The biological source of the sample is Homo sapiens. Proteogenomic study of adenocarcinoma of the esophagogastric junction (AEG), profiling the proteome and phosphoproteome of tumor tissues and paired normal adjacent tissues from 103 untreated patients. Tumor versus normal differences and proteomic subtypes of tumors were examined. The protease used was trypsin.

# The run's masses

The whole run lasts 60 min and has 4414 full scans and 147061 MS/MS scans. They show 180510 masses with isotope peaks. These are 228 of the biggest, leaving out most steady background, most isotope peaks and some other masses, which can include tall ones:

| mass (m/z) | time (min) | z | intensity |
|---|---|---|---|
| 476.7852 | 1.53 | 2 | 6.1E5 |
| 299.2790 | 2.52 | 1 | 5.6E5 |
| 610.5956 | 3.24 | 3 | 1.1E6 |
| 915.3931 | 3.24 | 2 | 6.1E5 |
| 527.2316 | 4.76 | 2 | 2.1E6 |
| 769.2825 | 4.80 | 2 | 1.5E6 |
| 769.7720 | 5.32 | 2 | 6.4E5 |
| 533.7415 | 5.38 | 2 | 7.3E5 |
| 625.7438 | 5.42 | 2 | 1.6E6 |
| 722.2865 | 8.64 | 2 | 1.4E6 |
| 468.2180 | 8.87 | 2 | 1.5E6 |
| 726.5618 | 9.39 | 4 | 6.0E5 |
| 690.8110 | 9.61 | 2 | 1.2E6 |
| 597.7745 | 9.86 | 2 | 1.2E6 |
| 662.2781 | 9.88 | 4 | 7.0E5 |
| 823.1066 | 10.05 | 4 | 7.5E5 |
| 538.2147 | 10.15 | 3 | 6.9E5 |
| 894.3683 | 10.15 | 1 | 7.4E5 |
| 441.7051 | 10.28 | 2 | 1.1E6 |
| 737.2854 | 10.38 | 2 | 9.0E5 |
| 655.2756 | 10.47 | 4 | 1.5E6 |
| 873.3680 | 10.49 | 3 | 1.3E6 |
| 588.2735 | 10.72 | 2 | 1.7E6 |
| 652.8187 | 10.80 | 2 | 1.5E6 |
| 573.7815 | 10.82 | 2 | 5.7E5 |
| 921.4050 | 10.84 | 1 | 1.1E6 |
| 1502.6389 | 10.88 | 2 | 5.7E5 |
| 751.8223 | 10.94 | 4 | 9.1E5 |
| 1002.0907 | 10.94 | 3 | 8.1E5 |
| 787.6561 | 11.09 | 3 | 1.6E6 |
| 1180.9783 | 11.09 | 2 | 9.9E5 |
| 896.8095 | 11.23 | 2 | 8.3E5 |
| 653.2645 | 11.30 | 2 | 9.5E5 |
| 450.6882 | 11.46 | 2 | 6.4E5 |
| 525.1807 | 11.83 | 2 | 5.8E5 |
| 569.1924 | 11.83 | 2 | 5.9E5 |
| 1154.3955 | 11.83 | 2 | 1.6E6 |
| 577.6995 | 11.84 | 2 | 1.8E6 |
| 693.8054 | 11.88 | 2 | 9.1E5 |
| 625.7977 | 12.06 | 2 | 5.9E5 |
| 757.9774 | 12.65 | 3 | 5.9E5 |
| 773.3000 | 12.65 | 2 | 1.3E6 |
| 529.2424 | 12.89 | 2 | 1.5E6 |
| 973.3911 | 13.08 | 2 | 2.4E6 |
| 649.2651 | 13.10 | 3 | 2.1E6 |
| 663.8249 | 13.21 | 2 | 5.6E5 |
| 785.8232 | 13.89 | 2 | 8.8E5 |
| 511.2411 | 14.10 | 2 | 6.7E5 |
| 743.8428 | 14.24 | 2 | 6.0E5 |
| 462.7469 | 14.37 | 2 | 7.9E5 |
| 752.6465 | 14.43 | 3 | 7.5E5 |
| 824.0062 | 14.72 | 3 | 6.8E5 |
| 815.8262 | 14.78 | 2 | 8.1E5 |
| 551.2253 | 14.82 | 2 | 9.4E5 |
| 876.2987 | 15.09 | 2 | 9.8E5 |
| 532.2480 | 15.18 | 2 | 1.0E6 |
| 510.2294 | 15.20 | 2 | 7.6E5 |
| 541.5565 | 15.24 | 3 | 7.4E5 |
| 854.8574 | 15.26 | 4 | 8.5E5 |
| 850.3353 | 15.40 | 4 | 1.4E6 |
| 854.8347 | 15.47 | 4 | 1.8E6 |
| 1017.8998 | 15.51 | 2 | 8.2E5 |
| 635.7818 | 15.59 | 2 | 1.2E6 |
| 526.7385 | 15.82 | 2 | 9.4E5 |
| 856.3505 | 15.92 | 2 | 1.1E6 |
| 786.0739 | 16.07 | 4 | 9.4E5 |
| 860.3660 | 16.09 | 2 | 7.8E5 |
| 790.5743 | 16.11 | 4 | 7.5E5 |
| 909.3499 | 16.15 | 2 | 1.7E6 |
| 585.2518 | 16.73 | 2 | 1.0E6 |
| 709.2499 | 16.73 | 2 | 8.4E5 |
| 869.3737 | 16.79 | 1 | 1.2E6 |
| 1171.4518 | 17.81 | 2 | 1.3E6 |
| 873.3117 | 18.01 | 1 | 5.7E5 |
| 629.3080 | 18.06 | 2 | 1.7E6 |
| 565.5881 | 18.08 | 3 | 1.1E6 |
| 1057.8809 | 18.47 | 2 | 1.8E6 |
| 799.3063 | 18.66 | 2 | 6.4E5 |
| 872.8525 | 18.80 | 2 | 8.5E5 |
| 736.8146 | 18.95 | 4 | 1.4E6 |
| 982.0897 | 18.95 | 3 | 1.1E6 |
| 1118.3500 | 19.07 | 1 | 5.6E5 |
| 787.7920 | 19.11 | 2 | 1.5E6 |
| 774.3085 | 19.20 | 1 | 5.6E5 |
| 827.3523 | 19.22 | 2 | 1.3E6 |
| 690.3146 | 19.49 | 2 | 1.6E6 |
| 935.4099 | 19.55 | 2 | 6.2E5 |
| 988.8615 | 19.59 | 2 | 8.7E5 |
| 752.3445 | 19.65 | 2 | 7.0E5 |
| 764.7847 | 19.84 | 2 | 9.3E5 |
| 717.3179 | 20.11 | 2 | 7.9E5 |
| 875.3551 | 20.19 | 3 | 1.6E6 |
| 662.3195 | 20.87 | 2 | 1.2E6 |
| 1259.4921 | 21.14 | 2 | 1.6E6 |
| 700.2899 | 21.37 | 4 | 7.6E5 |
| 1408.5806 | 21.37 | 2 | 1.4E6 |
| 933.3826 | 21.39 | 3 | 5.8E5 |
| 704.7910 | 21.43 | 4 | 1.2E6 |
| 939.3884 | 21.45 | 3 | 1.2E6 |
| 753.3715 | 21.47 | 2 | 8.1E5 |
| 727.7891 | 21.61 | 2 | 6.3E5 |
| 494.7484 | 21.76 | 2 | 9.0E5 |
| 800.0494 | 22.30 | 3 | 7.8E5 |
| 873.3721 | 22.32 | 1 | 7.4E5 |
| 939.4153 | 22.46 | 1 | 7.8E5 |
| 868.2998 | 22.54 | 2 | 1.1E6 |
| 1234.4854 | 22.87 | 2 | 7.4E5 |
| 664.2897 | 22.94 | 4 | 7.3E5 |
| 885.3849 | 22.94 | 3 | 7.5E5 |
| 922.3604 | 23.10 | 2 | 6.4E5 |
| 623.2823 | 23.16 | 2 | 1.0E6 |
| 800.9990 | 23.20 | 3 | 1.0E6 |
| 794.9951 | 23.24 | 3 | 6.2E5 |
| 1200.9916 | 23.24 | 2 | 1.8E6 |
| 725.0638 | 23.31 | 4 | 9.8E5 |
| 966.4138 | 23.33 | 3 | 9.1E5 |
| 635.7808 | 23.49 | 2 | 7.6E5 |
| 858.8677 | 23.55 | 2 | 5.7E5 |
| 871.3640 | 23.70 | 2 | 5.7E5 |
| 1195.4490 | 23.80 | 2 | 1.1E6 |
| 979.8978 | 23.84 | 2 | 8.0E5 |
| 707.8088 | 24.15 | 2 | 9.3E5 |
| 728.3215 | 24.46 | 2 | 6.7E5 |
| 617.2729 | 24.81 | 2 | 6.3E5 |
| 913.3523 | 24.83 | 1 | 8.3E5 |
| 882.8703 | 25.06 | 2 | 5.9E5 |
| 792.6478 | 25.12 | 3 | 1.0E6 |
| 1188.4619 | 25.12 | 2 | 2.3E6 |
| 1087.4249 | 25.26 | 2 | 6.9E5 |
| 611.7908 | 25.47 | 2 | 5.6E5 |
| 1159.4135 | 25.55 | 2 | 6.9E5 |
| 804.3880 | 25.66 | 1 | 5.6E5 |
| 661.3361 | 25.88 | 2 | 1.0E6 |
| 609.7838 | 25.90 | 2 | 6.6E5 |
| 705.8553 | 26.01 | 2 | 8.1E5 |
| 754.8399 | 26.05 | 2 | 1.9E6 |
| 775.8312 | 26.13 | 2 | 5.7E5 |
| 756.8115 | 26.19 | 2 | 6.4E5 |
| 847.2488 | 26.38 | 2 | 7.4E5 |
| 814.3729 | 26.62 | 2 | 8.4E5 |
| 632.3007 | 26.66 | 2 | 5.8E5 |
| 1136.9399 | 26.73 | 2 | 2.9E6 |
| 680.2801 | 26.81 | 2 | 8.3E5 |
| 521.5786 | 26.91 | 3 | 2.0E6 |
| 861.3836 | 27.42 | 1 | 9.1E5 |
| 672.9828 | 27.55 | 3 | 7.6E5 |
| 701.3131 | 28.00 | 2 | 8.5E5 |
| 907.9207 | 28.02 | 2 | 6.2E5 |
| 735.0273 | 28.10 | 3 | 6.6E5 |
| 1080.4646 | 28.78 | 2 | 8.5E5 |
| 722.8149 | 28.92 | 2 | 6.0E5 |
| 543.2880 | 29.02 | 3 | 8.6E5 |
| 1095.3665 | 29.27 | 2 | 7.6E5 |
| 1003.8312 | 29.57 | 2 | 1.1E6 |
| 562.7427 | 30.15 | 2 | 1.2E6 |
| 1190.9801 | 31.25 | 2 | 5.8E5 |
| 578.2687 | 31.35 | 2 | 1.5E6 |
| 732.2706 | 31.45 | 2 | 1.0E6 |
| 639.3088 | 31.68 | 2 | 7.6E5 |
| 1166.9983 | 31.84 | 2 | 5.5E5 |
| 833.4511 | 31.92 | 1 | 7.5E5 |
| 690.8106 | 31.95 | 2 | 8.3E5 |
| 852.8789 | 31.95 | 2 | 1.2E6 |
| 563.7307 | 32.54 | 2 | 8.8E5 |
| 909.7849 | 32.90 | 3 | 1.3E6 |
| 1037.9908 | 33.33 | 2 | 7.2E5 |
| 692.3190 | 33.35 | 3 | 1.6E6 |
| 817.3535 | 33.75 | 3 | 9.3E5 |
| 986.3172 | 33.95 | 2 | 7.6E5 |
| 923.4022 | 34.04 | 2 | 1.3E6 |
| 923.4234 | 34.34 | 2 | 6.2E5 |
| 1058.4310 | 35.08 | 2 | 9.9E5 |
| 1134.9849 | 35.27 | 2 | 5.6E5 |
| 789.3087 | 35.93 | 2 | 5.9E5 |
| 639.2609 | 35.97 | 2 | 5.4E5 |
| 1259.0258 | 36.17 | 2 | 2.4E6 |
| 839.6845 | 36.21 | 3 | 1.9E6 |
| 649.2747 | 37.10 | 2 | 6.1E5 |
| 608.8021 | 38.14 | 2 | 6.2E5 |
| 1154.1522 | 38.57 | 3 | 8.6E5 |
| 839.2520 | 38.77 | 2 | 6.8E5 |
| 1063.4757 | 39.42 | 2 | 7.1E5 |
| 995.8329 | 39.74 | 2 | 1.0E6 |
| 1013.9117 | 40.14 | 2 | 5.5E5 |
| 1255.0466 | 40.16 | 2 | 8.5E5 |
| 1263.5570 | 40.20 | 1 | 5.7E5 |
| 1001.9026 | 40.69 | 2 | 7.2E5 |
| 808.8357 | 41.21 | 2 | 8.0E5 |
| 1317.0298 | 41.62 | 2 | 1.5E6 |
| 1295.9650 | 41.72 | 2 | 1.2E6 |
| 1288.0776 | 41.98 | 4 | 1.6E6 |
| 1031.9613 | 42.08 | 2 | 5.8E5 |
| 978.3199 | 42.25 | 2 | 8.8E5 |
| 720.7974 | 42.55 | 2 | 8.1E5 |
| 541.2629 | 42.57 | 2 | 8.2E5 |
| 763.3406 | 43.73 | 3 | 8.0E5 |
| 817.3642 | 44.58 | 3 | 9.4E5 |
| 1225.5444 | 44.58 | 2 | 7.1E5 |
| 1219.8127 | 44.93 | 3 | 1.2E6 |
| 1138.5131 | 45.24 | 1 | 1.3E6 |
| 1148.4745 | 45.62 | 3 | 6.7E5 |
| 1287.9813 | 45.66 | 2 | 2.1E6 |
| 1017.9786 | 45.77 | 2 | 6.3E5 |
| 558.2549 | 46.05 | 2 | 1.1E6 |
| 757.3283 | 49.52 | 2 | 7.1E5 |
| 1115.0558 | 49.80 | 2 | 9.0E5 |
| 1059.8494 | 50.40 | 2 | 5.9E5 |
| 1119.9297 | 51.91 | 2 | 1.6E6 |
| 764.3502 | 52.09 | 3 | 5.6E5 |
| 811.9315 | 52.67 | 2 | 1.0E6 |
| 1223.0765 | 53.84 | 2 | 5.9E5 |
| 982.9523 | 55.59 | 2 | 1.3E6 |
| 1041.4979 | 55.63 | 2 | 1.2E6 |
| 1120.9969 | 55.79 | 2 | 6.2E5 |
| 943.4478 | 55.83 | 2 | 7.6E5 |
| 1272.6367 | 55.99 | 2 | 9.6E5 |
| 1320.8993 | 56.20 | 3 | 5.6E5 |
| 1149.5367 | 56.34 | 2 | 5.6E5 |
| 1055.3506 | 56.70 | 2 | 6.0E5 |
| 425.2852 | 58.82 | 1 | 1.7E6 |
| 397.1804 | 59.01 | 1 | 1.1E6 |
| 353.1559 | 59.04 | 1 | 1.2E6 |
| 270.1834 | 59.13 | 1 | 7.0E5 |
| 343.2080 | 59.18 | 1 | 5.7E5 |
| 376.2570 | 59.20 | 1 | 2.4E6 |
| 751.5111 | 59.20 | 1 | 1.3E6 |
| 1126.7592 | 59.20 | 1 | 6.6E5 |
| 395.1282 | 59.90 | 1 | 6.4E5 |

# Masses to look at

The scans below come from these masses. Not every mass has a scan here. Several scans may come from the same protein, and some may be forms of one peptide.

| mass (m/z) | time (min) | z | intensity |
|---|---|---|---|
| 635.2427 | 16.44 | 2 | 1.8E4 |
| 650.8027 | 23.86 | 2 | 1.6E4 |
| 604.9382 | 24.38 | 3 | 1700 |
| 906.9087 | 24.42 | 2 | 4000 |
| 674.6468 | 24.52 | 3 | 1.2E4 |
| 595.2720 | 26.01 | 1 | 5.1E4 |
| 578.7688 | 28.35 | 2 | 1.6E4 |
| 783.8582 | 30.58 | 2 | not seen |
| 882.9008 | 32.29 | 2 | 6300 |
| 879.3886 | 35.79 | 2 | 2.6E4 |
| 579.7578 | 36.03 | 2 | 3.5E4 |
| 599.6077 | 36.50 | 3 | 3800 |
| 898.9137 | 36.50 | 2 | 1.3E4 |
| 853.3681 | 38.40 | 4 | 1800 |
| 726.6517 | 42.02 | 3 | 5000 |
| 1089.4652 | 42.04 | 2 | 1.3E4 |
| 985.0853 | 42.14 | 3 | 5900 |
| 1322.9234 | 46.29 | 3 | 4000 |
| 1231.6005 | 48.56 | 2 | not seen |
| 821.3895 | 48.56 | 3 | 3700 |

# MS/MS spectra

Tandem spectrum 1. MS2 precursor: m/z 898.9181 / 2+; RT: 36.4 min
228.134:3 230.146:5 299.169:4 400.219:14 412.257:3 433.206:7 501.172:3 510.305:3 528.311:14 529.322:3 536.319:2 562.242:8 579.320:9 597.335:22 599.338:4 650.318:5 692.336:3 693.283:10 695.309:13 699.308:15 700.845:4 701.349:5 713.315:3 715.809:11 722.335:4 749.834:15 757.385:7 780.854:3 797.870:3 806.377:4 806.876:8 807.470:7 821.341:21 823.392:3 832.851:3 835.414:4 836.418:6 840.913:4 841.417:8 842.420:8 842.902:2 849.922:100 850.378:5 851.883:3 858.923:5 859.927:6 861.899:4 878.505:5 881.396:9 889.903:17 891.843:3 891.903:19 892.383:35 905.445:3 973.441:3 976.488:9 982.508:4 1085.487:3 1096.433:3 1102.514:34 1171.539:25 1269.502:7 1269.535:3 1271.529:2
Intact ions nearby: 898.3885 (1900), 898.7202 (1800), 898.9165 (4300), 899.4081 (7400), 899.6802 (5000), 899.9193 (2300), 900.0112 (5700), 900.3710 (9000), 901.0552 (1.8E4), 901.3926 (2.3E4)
Identified fragments:
299.169 b3+
400.219 b4+
433.206 y3+
510.305 b5-H2O+
528.311 b5+
562.242 y4+
597.335 b6-H3PO4+
650.318 y11-H3PO4++
693.283 y5+
695.309 b6+
699.308 y11++
700.845 y12-H3PO4++
701.349 y12-H3PO4++ iso1
749.834 y12++
757.385 y13-H3PO4++
797.870 y13-NH3++
806.377 y13++
807.470 b8-H3PO4+
821.341 y6+
849.922 precursor-H3PO4++
861.899 y14-NH3++
878.505 b9-H3PO4+
889.903 precursor-H2O++
892.383 y7+
905.445 b8+
976.488 b9+
1085.487 y9-NH3+
1102.514 y9+
1171.539 y10-H3PO4+
1269.502 y10+
Peptide call: GQLTKS[+79.9663]PLAQMEEER (confidence 0.99)

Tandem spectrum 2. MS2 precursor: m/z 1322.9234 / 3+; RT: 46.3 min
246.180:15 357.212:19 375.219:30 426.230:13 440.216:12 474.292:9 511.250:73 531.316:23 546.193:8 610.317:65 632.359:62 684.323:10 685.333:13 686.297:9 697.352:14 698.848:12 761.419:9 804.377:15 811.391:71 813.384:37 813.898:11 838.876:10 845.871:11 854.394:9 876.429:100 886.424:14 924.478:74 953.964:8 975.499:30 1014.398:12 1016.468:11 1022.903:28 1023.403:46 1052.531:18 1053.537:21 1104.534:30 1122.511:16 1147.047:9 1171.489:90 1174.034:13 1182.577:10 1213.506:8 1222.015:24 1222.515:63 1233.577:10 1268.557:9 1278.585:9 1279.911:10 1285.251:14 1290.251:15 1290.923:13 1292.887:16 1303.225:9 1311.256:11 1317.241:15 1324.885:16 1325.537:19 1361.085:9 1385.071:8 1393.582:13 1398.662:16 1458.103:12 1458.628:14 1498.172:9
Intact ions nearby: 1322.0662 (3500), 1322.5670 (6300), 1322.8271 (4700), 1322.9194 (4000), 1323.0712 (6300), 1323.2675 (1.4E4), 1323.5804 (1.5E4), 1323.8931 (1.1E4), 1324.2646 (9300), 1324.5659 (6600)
Identified fragments: no assignments
Peptide call: not identified

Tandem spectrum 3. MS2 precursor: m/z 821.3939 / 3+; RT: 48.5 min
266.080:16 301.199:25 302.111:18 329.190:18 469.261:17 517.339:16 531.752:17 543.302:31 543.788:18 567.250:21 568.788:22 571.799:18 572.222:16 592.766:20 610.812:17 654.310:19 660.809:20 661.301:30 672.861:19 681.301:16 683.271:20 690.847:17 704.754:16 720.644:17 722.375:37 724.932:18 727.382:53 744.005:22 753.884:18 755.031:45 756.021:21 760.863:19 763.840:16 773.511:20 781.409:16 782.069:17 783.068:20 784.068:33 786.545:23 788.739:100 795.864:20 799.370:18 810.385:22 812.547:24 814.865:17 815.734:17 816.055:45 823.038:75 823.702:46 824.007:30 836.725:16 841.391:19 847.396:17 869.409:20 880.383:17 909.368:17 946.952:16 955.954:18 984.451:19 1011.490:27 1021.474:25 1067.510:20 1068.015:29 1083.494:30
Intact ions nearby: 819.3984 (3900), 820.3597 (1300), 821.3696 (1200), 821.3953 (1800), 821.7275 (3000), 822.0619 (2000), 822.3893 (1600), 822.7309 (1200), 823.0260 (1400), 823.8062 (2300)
Identified fragments:
469.261 b8++
517.339 y5+
543.302 y10++
571.799 y11++
660.809 b11++
727.382 b6+
788.739 precursor-H3PO4+++
815.734 precursor-NH3+++
1067.510 y19++
1068.015 y19++ iso1
Peptide call: SLQNQRPLS[+79.9663]ESGPDNELSILGK (confidence 0.55); else SLQNQRPLSES[+79.9663]GPDNELSILGK (confidence 0.30)
The peaks do not settle the modification site.

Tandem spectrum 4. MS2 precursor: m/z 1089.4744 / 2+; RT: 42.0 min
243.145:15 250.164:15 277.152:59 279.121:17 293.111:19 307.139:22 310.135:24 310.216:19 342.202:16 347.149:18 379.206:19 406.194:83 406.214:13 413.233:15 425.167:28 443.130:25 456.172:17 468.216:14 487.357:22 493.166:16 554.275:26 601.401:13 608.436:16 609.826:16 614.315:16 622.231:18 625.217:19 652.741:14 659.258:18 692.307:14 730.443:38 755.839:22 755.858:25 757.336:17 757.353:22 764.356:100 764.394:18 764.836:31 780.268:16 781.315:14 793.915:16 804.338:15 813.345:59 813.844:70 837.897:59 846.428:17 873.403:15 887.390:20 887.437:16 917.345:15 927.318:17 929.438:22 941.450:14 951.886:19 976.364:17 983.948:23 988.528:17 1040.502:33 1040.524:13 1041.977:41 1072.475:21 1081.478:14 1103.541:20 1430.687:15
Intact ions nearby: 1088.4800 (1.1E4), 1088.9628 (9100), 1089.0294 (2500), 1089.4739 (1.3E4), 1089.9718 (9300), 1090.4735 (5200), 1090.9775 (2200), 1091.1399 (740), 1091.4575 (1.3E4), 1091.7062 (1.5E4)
Identified fragments:
277.152 b2+
406.194 b3+
487.357 y4+
601.401 y5+
730.443 y6+
764.356 y13-H3PO4++
804.338 y13-H2O++
813.345 y13++
813.844 y13++ iso1
837.897 y14-H3PO4++
983.948 y16-H3PO4++
988.528 y8+
1040.502 precursor-H3PO4++
1103.541 y9+
Peptide call: IYEFPET[+79.9663]DDEEENKLVK (confidence 0.99)

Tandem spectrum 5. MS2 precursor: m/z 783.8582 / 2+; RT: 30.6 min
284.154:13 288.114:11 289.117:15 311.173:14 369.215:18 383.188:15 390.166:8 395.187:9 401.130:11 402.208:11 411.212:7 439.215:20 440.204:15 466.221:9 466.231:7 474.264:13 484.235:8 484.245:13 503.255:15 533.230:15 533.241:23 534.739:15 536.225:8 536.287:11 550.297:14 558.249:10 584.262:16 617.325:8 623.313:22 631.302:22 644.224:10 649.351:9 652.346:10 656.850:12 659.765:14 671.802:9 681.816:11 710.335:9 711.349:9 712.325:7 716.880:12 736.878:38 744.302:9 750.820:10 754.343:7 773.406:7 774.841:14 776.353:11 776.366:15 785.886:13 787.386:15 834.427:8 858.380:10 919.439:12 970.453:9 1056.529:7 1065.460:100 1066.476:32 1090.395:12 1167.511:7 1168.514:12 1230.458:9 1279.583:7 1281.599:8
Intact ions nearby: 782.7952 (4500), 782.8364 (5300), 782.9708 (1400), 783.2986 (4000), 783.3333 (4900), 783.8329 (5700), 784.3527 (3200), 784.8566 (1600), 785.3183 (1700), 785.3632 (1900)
Identified fragments:
288.114 b3+
383.188 b4-H2O+
484.245 b5-H2O+
533.241 y8++
550.297 y4+
631.302 y10-H2O++
681.816 y11-H2O++
710.335 y5+
774.841 precursor-H2O++
1065.460 y8+
1279.583 y10+
Peptide call: ADTLTPEEC[+57.0215]QQFK (confidence 0.65)

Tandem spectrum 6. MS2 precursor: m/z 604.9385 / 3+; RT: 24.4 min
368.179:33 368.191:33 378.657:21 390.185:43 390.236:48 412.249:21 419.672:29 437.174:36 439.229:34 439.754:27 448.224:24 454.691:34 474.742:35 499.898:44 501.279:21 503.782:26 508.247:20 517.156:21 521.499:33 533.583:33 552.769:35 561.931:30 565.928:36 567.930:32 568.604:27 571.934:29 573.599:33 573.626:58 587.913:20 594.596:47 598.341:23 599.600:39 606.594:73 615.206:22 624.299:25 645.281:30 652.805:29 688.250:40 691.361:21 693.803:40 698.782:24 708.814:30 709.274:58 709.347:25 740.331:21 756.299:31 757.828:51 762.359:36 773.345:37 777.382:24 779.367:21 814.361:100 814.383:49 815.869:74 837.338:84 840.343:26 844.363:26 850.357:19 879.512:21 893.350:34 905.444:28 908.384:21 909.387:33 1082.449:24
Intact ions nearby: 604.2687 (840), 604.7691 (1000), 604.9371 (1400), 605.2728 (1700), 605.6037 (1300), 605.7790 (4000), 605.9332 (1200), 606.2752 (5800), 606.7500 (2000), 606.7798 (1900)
Identified fragments:
439.754 b9-H3PO4++
454.691 y7++
503.782 b10-H3PO4++
552.769 b10++
645.281 y5-CH4SO+
698.782 y11-NH3++
709.274 y5+
757.828 y12++
773.345 y6-CH4SO+
814.383 y13++
837.338 y6+
905.444 b8+
908.384 y7+
Peptide call: GQLTKS[+79.9663]PLAQM[+15.9949]EEER (confidence 0.85)

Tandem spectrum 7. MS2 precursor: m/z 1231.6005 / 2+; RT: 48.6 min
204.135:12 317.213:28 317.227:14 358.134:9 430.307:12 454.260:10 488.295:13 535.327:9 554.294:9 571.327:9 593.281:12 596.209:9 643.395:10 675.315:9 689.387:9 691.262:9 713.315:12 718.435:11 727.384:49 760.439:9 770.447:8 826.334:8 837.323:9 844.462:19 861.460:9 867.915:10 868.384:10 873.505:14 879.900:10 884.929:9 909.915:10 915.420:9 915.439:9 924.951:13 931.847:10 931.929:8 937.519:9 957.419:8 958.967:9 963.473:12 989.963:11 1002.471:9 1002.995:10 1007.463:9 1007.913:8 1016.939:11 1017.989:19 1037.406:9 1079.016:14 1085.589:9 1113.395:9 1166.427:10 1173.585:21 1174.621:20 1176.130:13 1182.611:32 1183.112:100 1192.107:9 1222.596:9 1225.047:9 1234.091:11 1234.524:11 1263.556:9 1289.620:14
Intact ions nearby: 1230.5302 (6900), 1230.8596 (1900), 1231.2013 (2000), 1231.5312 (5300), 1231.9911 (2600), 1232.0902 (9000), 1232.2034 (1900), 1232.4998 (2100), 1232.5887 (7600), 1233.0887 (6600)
Identified fragments:
204.135 y2+
317.213 y3+
430.307 y4+
727.384 b6+
867.915 b16-H3PO4++
873.505 y8+
937.519 b8+
1016.939 b18++
1085.589 y10+
1182.611 precursor-H3PO4++
1222.596 precursor-H2O++
Peptide call: SLQNQRPLS[+79.9663]ESGPDNELSILGK (confidence 0.45); else SLQNQRPLSES[+79.9663]GPDNELSILGK (confidence 0.40)
The peaks do not settle the modification site.

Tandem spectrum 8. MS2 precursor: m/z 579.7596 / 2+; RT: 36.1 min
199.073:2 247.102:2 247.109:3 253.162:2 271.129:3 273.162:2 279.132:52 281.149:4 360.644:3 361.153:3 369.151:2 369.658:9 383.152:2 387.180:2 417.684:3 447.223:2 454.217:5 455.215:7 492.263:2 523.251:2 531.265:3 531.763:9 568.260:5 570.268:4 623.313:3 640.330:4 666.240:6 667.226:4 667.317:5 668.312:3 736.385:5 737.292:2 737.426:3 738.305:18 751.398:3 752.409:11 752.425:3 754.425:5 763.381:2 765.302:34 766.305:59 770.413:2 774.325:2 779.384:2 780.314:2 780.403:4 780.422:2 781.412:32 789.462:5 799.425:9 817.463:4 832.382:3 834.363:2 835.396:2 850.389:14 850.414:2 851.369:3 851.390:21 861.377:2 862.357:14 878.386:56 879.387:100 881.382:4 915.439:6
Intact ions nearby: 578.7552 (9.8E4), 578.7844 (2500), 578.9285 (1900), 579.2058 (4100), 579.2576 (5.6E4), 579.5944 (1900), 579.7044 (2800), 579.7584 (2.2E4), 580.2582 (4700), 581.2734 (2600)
Identified fragments: no assignments
Peptide call: none found

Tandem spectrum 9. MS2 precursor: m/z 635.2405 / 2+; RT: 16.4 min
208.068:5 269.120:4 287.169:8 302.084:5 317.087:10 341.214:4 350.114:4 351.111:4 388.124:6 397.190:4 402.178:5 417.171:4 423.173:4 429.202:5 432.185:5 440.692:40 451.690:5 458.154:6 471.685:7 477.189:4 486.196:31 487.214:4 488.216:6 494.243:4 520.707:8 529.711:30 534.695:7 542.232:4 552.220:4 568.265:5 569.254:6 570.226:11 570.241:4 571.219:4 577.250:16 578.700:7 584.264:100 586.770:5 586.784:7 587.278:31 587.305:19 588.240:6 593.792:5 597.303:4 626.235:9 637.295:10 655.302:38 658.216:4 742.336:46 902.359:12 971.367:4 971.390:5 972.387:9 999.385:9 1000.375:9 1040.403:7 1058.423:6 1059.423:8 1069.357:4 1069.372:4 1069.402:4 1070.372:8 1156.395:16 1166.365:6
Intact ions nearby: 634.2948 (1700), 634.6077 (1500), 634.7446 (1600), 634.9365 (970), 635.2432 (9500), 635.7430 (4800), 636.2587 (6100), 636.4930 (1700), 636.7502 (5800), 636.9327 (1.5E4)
Identified fragments:
350.114 b3-H2O+
451.690 y7++
486.196 y8-H3PO4++
529.711 y9-H3PO4++
542.232 y4+
578.700 y9++
626.235 precursor-H2O++
637.295 y5-H2O+
655.302 y5+
742.336 y6+
902.359 y7+
971.390 y8-H3PO4+
1058.423 y9-H3PO4+
1069.372 y8+
1156.395 y9+
Peptide call: LSS[+79.9663]C[+57.0215]SLEVS[+79.9663]K (confidence 0.45); else SLS[+79.9663]C[+57.0215]SLEVS[+79.9663]K (confidence 0.30)
These differ by one swap of neighbours.

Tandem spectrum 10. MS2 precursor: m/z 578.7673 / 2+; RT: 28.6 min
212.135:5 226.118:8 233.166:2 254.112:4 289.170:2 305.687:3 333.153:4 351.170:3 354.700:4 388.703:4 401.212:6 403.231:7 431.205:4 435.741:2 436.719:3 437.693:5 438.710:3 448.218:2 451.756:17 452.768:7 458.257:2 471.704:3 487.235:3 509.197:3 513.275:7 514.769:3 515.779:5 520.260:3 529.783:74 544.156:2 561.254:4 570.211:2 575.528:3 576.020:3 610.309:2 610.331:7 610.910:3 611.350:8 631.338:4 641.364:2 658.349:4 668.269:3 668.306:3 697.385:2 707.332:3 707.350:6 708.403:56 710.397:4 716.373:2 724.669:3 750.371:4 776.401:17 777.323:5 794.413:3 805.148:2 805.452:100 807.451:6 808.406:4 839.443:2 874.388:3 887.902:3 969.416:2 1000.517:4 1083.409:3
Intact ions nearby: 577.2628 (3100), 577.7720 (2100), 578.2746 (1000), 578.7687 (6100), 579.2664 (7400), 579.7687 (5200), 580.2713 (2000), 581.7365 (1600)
Identified fragments:
254.112 b3-H3PO4+
354.700 y6++
401.212 y3+
403.231 y7++
448.218 b5-H3PO4+
451.756 y8++
529.783 precursor-H3PO4++
611.350 y5+
631.338 internal PPPLPE
658.349 b7-H3PO4+
708.403 y6+
805.452 y7+
Peptide call: SS[+79.9663]PPPPLPER (confidence 0.70); else S[+79.9663]SPPPPLPER (confidence 0.25)
The peaks do not settle the modification site.

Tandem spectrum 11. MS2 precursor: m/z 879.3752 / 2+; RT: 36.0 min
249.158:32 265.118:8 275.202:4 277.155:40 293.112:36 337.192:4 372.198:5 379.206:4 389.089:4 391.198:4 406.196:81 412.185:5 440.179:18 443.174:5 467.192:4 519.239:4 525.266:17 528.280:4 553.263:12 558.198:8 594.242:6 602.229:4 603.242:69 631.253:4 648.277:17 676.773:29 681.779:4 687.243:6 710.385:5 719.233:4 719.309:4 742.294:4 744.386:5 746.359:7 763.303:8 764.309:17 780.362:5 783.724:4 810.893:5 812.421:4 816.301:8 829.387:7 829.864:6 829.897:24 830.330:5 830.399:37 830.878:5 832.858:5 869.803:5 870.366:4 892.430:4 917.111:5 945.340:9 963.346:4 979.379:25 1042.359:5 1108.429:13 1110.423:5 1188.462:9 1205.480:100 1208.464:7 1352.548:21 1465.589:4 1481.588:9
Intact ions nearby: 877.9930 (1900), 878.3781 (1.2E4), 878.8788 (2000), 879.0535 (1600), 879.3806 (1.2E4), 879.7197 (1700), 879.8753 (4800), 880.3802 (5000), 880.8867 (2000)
Against scan 4, this peptide measures about 420.20 Da lighter. Shared peaks include that scan's b2+ and b3+. Shifted by that mass, divided by the ion's charge: that scan's y13++ to 603.242 (y10++ here).
Identified fragments:
249.158 a2+
265.118 internal YE-CO
277.155 b2+
293.112 internal YE
406.196 b3+
440.179 internal YEF
443.174 internal PETD
519.239 y4+
525.266 a4+
553.263 b4+
594.242 y10-H2O++
603.242 y10++
631.253 y5-NH3+
648.277 y5+
676.773 y11++
687.243 internal PETDDE
763.303 y6+
870.366 precursor-H2O++
979.379 y8+
1108.429 y9+
1188.462 y10-NH3+
1205.480 y10+
1352.548 y11+
1481.588 y12+
Peptide call: IYEFPETDDEEENK (confidence 0.99)

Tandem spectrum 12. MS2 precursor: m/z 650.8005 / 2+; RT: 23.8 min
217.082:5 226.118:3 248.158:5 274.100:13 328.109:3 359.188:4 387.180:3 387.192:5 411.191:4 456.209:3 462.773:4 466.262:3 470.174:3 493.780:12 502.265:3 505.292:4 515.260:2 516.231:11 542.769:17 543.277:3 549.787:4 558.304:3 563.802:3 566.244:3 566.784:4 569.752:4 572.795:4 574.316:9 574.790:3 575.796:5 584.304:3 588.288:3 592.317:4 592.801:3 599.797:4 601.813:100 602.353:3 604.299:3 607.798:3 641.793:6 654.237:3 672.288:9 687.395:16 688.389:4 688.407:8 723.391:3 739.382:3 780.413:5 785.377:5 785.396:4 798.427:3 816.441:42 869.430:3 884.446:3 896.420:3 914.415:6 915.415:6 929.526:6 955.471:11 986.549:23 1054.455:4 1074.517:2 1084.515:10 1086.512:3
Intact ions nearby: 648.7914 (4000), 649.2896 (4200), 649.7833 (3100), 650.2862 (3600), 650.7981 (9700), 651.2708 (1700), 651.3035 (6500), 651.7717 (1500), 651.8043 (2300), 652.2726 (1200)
Identified fragments:
217.082 b2+
248.158 y2+
274.100 b3+
359.188 y3-H2O+
387.192 b4+
493.780 y9-H3PO4++
505.292 y4+
516.231 b5+
542.769 y9++
558.304 y10-H3PO4++
574.316 y5-H3PO4+
601.813 precursor-H3PO4++
641.793 precursor-H2O++
672.288 y5+
687.395 y6-H3PO4+
785.377 y6+
816.441 y7-H3PO4+
896.420 y7-H2O+
914.415 y7+
915.415 y7+ iso1
929.526 y8-H3PO4+
955.471 b9-H3PO4+
986.549 y9-H3PO4+
1084.515 y9+
Peptide call: SEGLEIS[+79.9663]KETK (confidence 0.99)

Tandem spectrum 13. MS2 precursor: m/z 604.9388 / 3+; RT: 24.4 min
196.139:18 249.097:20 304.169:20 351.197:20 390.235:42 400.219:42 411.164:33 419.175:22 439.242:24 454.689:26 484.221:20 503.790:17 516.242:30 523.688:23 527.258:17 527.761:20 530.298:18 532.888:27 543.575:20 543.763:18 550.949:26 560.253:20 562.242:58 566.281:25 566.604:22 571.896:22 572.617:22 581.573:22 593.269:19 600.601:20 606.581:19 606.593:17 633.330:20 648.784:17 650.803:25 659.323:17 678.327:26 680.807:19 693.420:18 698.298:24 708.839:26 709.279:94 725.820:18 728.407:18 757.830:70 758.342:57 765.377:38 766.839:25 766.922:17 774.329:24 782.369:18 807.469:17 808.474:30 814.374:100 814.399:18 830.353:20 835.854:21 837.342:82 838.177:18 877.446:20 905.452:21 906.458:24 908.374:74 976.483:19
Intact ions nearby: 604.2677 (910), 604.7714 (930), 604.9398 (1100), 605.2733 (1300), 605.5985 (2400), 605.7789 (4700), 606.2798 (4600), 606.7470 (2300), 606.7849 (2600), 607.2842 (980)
The same precursor as scan 6 and at about the same time. Recurring here: that scan's b8+, y5+, y6+, y7+, y7++, y12++ and y13++.
Identified fragments:
400.219 b4+
419.175 y6++
454.689 y7++
503.790 b10-H3PO4++
543.763 b10-H2O++
562.242 y4+
698.298 y11-H2O++
708.839 y12-H3PO4++
709.279 y5+
757.830 y12++
765.377 y13-H3PO4++
782.369 y13-CH4SO++
807.469 b8-H3PO4+
814.374 y13++
837.342 y6+
905.452 b8+
906.458 b8+ iso1
908.374 y7+
976.483 b9+
Peptide call: GQLTKS[+79.9663]PLAQM[+15.9949]EEER (confidence 0.98)

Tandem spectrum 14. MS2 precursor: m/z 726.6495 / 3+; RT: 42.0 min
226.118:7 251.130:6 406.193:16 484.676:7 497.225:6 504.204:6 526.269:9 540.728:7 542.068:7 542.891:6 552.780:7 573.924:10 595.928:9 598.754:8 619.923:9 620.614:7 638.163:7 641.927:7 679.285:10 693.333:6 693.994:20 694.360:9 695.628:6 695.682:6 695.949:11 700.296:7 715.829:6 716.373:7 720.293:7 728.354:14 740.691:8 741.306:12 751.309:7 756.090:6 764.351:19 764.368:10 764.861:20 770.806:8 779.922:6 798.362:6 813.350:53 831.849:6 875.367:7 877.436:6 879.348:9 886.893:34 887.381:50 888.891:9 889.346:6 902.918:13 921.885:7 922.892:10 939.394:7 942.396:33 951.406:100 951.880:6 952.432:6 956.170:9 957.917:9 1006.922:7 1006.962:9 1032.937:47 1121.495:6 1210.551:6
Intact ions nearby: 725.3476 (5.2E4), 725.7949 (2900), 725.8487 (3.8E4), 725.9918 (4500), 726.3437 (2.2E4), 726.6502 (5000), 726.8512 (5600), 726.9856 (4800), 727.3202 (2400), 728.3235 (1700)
Identified fragments:
406.193 b3+
693.994 precursor-H3PO4+++
700.296 y11++
715.829 y12-H3PO4++
764.368 y13-H3PO4++
813.350 y13++
886.893 y14++
942.396 y15-H2O++
951.406 y15++
1032.937 y16++
Peptide call: IYEFPET[+79.9663]DDEEENKLVK (confidence 0.90)

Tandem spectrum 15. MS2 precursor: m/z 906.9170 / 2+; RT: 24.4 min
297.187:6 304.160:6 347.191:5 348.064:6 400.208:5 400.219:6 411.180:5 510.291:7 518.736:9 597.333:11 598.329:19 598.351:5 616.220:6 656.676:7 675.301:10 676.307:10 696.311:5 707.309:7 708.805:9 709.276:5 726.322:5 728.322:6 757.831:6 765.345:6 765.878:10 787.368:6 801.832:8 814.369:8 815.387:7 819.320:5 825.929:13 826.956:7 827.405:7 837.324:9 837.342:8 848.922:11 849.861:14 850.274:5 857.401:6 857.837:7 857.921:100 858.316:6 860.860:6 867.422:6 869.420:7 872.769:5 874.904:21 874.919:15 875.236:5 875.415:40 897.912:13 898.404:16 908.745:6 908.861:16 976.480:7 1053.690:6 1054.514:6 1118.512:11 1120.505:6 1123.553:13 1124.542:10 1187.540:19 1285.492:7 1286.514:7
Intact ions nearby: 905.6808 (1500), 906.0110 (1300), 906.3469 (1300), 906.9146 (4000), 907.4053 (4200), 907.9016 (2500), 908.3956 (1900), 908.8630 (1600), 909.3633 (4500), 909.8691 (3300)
Same neutral mass as scan 13, in a different charge state and at about the same time. The peaks in common include that scan's b4+, b9+, y5+, y6+, y12++ and y13++.
Identified fragments:
304.160 y2+
400.219 b4+
597.333 b6-H3PO4+
707.309 y11++
709.276 y5+
757.831 y12++
814.369 y13++
819.320 y6-H2O+
837.342 y6+
857.921 precursor-H3PO4++
897.912 precursor-H2O++
898.404 precursor-NH3++
976.480 b9+
1054.514 y9-CH4SO+
1118.512 y9+
1187.540 y10-H3PO4+
1285.492 y10+
Peptide call: GQLTKS[+79.9663]PLAQM[+15.9949]EEER (confidence 0.99)

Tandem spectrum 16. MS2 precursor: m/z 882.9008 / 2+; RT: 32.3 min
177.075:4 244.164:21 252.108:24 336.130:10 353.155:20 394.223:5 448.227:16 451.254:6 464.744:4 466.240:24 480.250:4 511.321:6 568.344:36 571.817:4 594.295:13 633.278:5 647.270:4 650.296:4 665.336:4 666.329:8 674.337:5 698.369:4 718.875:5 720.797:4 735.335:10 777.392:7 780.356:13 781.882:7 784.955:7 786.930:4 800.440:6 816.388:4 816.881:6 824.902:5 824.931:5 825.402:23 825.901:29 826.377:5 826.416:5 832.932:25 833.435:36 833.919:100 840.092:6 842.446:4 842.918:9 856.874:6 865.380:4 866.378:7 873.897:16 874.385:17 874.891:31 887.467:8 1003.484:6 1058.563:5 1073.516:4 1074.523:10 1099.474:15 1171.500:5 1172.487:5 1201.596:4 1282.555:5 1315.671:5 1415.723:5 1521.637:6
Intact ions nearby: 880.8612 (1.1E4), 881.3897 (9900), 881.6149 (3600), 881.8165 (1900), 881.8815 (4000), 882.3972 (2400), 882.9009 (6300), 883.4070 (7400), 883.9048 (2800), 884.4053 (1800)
Identified fragments:
244.164 y2+
252.108 b2+
336.130 b3-NH3+
353.155 b3+
448.227 b4-H2O+
466.240 b4+
568.344 y5+
594.295 b5+
665.336 b6+
735.335 y6+
780.356 b7+
800.440 y7-H3PO4+
816.881 y14-H2O++
833.919 precursor-H3PO4++
873.897 precursor-H2O++
874.385 precursor-NH3++
874.891 precursor-NH3++ iso1
887.467 y8-H3PO4+
1073.516 y10-H3PO4+
1099.474 b10-H3PO4+
1171.500 y10+
1201.596 y11-H3PO4+
1415.723 y13-H3PO4+
1521.637 b13+
Peptide call: NHTLQADSYS[+79.9663]PNLPK (confidence 0.95)

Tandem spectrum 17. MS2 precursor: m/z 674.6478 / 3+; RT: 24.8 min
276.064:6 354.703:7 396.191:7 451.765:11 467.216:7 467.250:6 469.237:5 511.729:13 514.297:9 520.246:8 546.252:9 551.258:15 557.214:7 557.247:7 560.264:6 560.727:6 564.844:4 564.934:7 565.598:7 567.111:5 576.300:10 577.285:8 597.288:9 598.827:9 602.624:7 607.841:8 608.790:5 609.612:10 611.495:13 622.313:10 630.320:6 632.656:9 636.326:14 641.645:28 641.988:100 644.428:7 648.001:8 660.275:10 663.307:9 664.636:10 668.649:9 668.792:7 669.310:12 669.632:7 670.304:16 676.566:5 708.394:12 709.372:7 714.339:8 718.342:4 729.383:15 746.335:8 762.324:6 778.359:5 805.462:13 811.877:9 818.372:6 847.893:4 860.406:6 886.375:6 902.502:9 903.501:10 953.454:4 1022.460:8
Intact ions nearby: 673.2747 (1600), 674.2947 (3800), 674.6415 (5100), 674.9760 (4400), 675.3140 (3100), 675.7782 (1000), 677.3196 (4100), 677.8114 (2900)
Identified fragments:
354.703 y6++
451.765 y8++
467.216 b4+
511.729 b9-H3PO4++
514.297 y4+
560.264 b10-H3PO4++
560.727 b9++
564.934 y14+++
602.624 y15+++
607.841 y11-H3PO4++
608.790 b11-H3PO4++
641.988 precursor-H3PO4+++
668.649 precursor-H2O+++
708.394 y6+
714.339 y12++
729.383 y13-H3PO4++
778.359 y13++
805.462 y7+
902.502 y8+
903.501 y8+ iso1
953.454 b8+
1022.460 b9-H3PO4+
Peptide call: SELHQDRSS[+79.9663]PPPPLPER (confidence 0.80); else SELHQDRS[+79.9663]SPPPPLPER (confidence 0.15)
The peaks do not settle the modification site.

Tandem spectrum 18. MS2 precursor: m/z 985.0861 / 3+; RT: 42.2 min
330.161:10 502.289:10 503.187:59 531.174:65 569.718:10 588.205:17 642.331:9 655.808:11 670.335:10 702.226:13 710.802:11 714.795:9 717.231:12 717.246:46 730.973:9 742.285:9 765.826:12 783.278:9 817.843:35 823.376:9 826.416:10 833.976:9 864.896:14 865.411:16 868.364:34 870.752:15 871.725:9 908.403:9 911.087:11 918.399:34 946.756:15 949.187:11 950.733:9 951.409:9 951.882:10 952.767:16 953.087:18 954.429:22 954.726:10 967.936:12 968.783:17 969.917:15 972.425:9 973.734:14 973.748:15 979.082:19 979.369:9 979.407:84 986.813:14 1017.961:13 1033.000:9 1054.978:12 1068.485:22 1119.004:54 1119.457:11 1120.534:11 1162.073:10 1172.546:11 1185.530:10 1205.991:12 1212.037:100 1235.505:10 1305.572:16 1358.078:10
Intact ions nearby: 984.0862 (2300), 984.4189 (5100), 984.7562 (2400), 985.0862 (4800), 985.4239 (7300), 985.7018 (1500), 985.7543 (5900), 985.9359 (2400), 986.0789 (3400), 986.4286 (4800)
Identified fragments:
588.205 b5+
717.246 b6+
817.843 y14++
868.364 y15++
908.403 y24+++
979.082 precursor-H2O+++
979.407 precursor-NH3+++
1017.961 y18++
1068.485 y19++
1119.004 y20++
1119.457 b10+
1212.037 y22++
Peptide call: DDNWGETTTVVTGTSEHSIS[+79.9663]HDDLTR (confidence 0.45); else DDNWGETTTVVTGTSEHS[+79.9663]ISHDDLTR (confidence 0.25); else DDNWGETTTVVTGTS[+79.9663]EHSISHDDLTR (confidence 0.10)
The peaks do not settle the modification site.

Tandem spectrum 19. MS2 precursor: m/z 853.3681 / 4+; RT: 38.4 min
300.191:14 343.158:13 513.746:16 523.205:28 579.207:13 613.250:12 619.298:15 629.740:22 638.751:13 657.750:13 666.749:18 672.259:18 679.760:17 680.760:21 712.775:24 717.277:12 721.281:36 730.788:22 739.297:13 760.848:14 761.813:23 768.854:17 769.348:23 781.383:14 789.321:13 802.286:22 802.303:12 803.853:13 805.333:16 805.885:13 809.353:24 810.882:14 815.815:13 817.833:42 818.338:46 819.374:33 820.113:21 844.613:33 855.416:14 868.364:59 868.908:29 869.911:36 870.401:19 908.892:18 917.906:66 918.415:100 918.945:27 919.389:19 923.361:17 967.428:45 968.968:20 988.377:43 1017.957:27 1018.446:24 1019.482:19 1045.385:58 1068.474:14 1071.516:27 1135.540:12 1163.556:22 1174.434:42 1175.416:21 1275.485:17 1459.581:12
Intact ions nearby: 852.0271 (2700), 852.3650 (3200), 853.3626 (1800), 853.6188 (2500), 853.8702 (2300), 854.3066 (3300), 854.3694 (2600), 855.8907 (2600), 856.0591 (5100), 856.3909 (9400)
Identified fragments:
300.191 internal TVV
523.205 b9++
579.207 b10-NH3++
619.298 y5+
629.740 b11-NH3++
679.760 b12-H2O++
730.788 b13-NH3++
739.297 b13++
768.854 y14-H3PO4++
789.321 y13++
802.303 b7+
817.833 y14++
818.338 y14++ iso1
819.374 y15-H3PO4++
868.364 y15++
868.908 y16-H3PO4++
870.401 y23+++
908.892 b17-NH3++
917.906 y16++
918.415 y16++ iso1
923.361 y7+
967.428 y17++
968.968 y18-H3PO4++
988.377 b8+
1017.957 y18++
1018.446 y8-H2O+
1019.482 y19-H3PO4++
1045.385 b9+
1068.474 y19++
1174.434 b10+
1275.485 b11+
1459.581 b13-H2O+
Peptide call: GDERDDNWGETTTVVTGTSEHSIS[+79.9663]HDDLTR (confidence 0.80)

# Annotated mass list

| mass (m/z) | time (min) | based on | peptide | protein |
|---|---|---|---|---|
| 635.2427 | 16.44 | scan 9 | LSS[+79.9663]C[+57.0215]SLEVS[+79.9663]K (only a guess) | - |
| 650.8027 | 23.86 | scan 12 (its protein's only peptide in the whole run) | SEGLEIS[+79.9663]KETK | MGAT4A (rests on one peptide) |
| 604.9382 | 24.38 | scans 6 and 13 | GQLTKS[+79.9663]PLAQM[+15.9949]EEER | SEPTIN7 |
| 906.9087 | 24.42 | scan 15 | GQLTKS[+79.9663]PLAQM[+15.9949]EEER | SEPTIN7 |
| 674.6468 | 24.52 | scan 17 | SELHQDRSS[+79.9663]PPPPLPER (site uncertain) | PTPN22 |
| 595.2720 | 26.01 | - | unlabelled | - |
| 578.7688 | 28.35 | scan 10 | SS[+79.9663]PPPPLPER (site uncertain) | PTPN22 |
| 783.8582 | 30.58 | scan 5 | ADTLTPEEC[+57.0215]QQFK (uncertain) | SEPTIN7, if the peptide is right |
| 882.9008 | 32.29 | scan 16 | NHTLQADSYS[+79.9663]PNLPK | PTPN22 |
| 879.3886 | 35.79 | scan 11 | IYEFPETDDEEENK | SEPTIN7 |
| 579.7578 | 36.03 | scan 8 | unlabelled | - |
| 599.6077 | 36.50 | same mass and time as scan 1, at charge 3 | GQLTKS[+79.9663]PLAQMEEER | SEPTIN7 |
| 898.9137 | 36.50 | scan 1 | GQLTKS[+79.9663]PLAQMEEER | SEPTIN7 |
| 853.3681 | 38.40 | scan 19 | GDERDDNWGETTTVVTGTSEHSIS[+79.9663]HDDLTR (uncertain) | VANGL2, if the peptide is right |
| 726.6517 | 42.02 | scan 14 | IYEFPET[+79.9663]DDEEENKLVK | SEPTIN7 |
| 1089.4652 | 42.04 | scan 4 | IYEFPET[+79.9663]DDEEENKLVK | SEPTIN7 |
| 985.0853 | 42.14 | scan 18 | DDNWGETTTVVTGTSEHSIS[+79.9663]HDDLTR (only a guess) | VANGL2, if the peptide is right |
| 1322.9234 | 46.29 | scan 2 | unlabelled | - |
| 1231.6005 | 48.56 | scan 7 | SLQNQRPLS[+79.9663]ESGPDNELSILGK (site uncertain) | RNF135 |
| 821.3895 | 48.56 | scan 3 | SLQNQRPLS[+79.9663]ESGPDNELSILGK (site uncertain) | RNF135 |

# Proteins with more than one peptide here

- Scans 1, 4, 6, 11, 13, 14 and 15: 3 peptides of Septin-7 (SEPTIN7, Q16181). These scans cover residues 222-238 and 329-343 of its 437 residues. Scan 5 may belong here too.
- Scans 10, 16 and 17: 3 peptides of Tyrosine-protein phosphatase non-receptor type 22 (PTPN22, Q9Y2R2). These scans cover residues 316-330 and 684-700 of its 807 residues.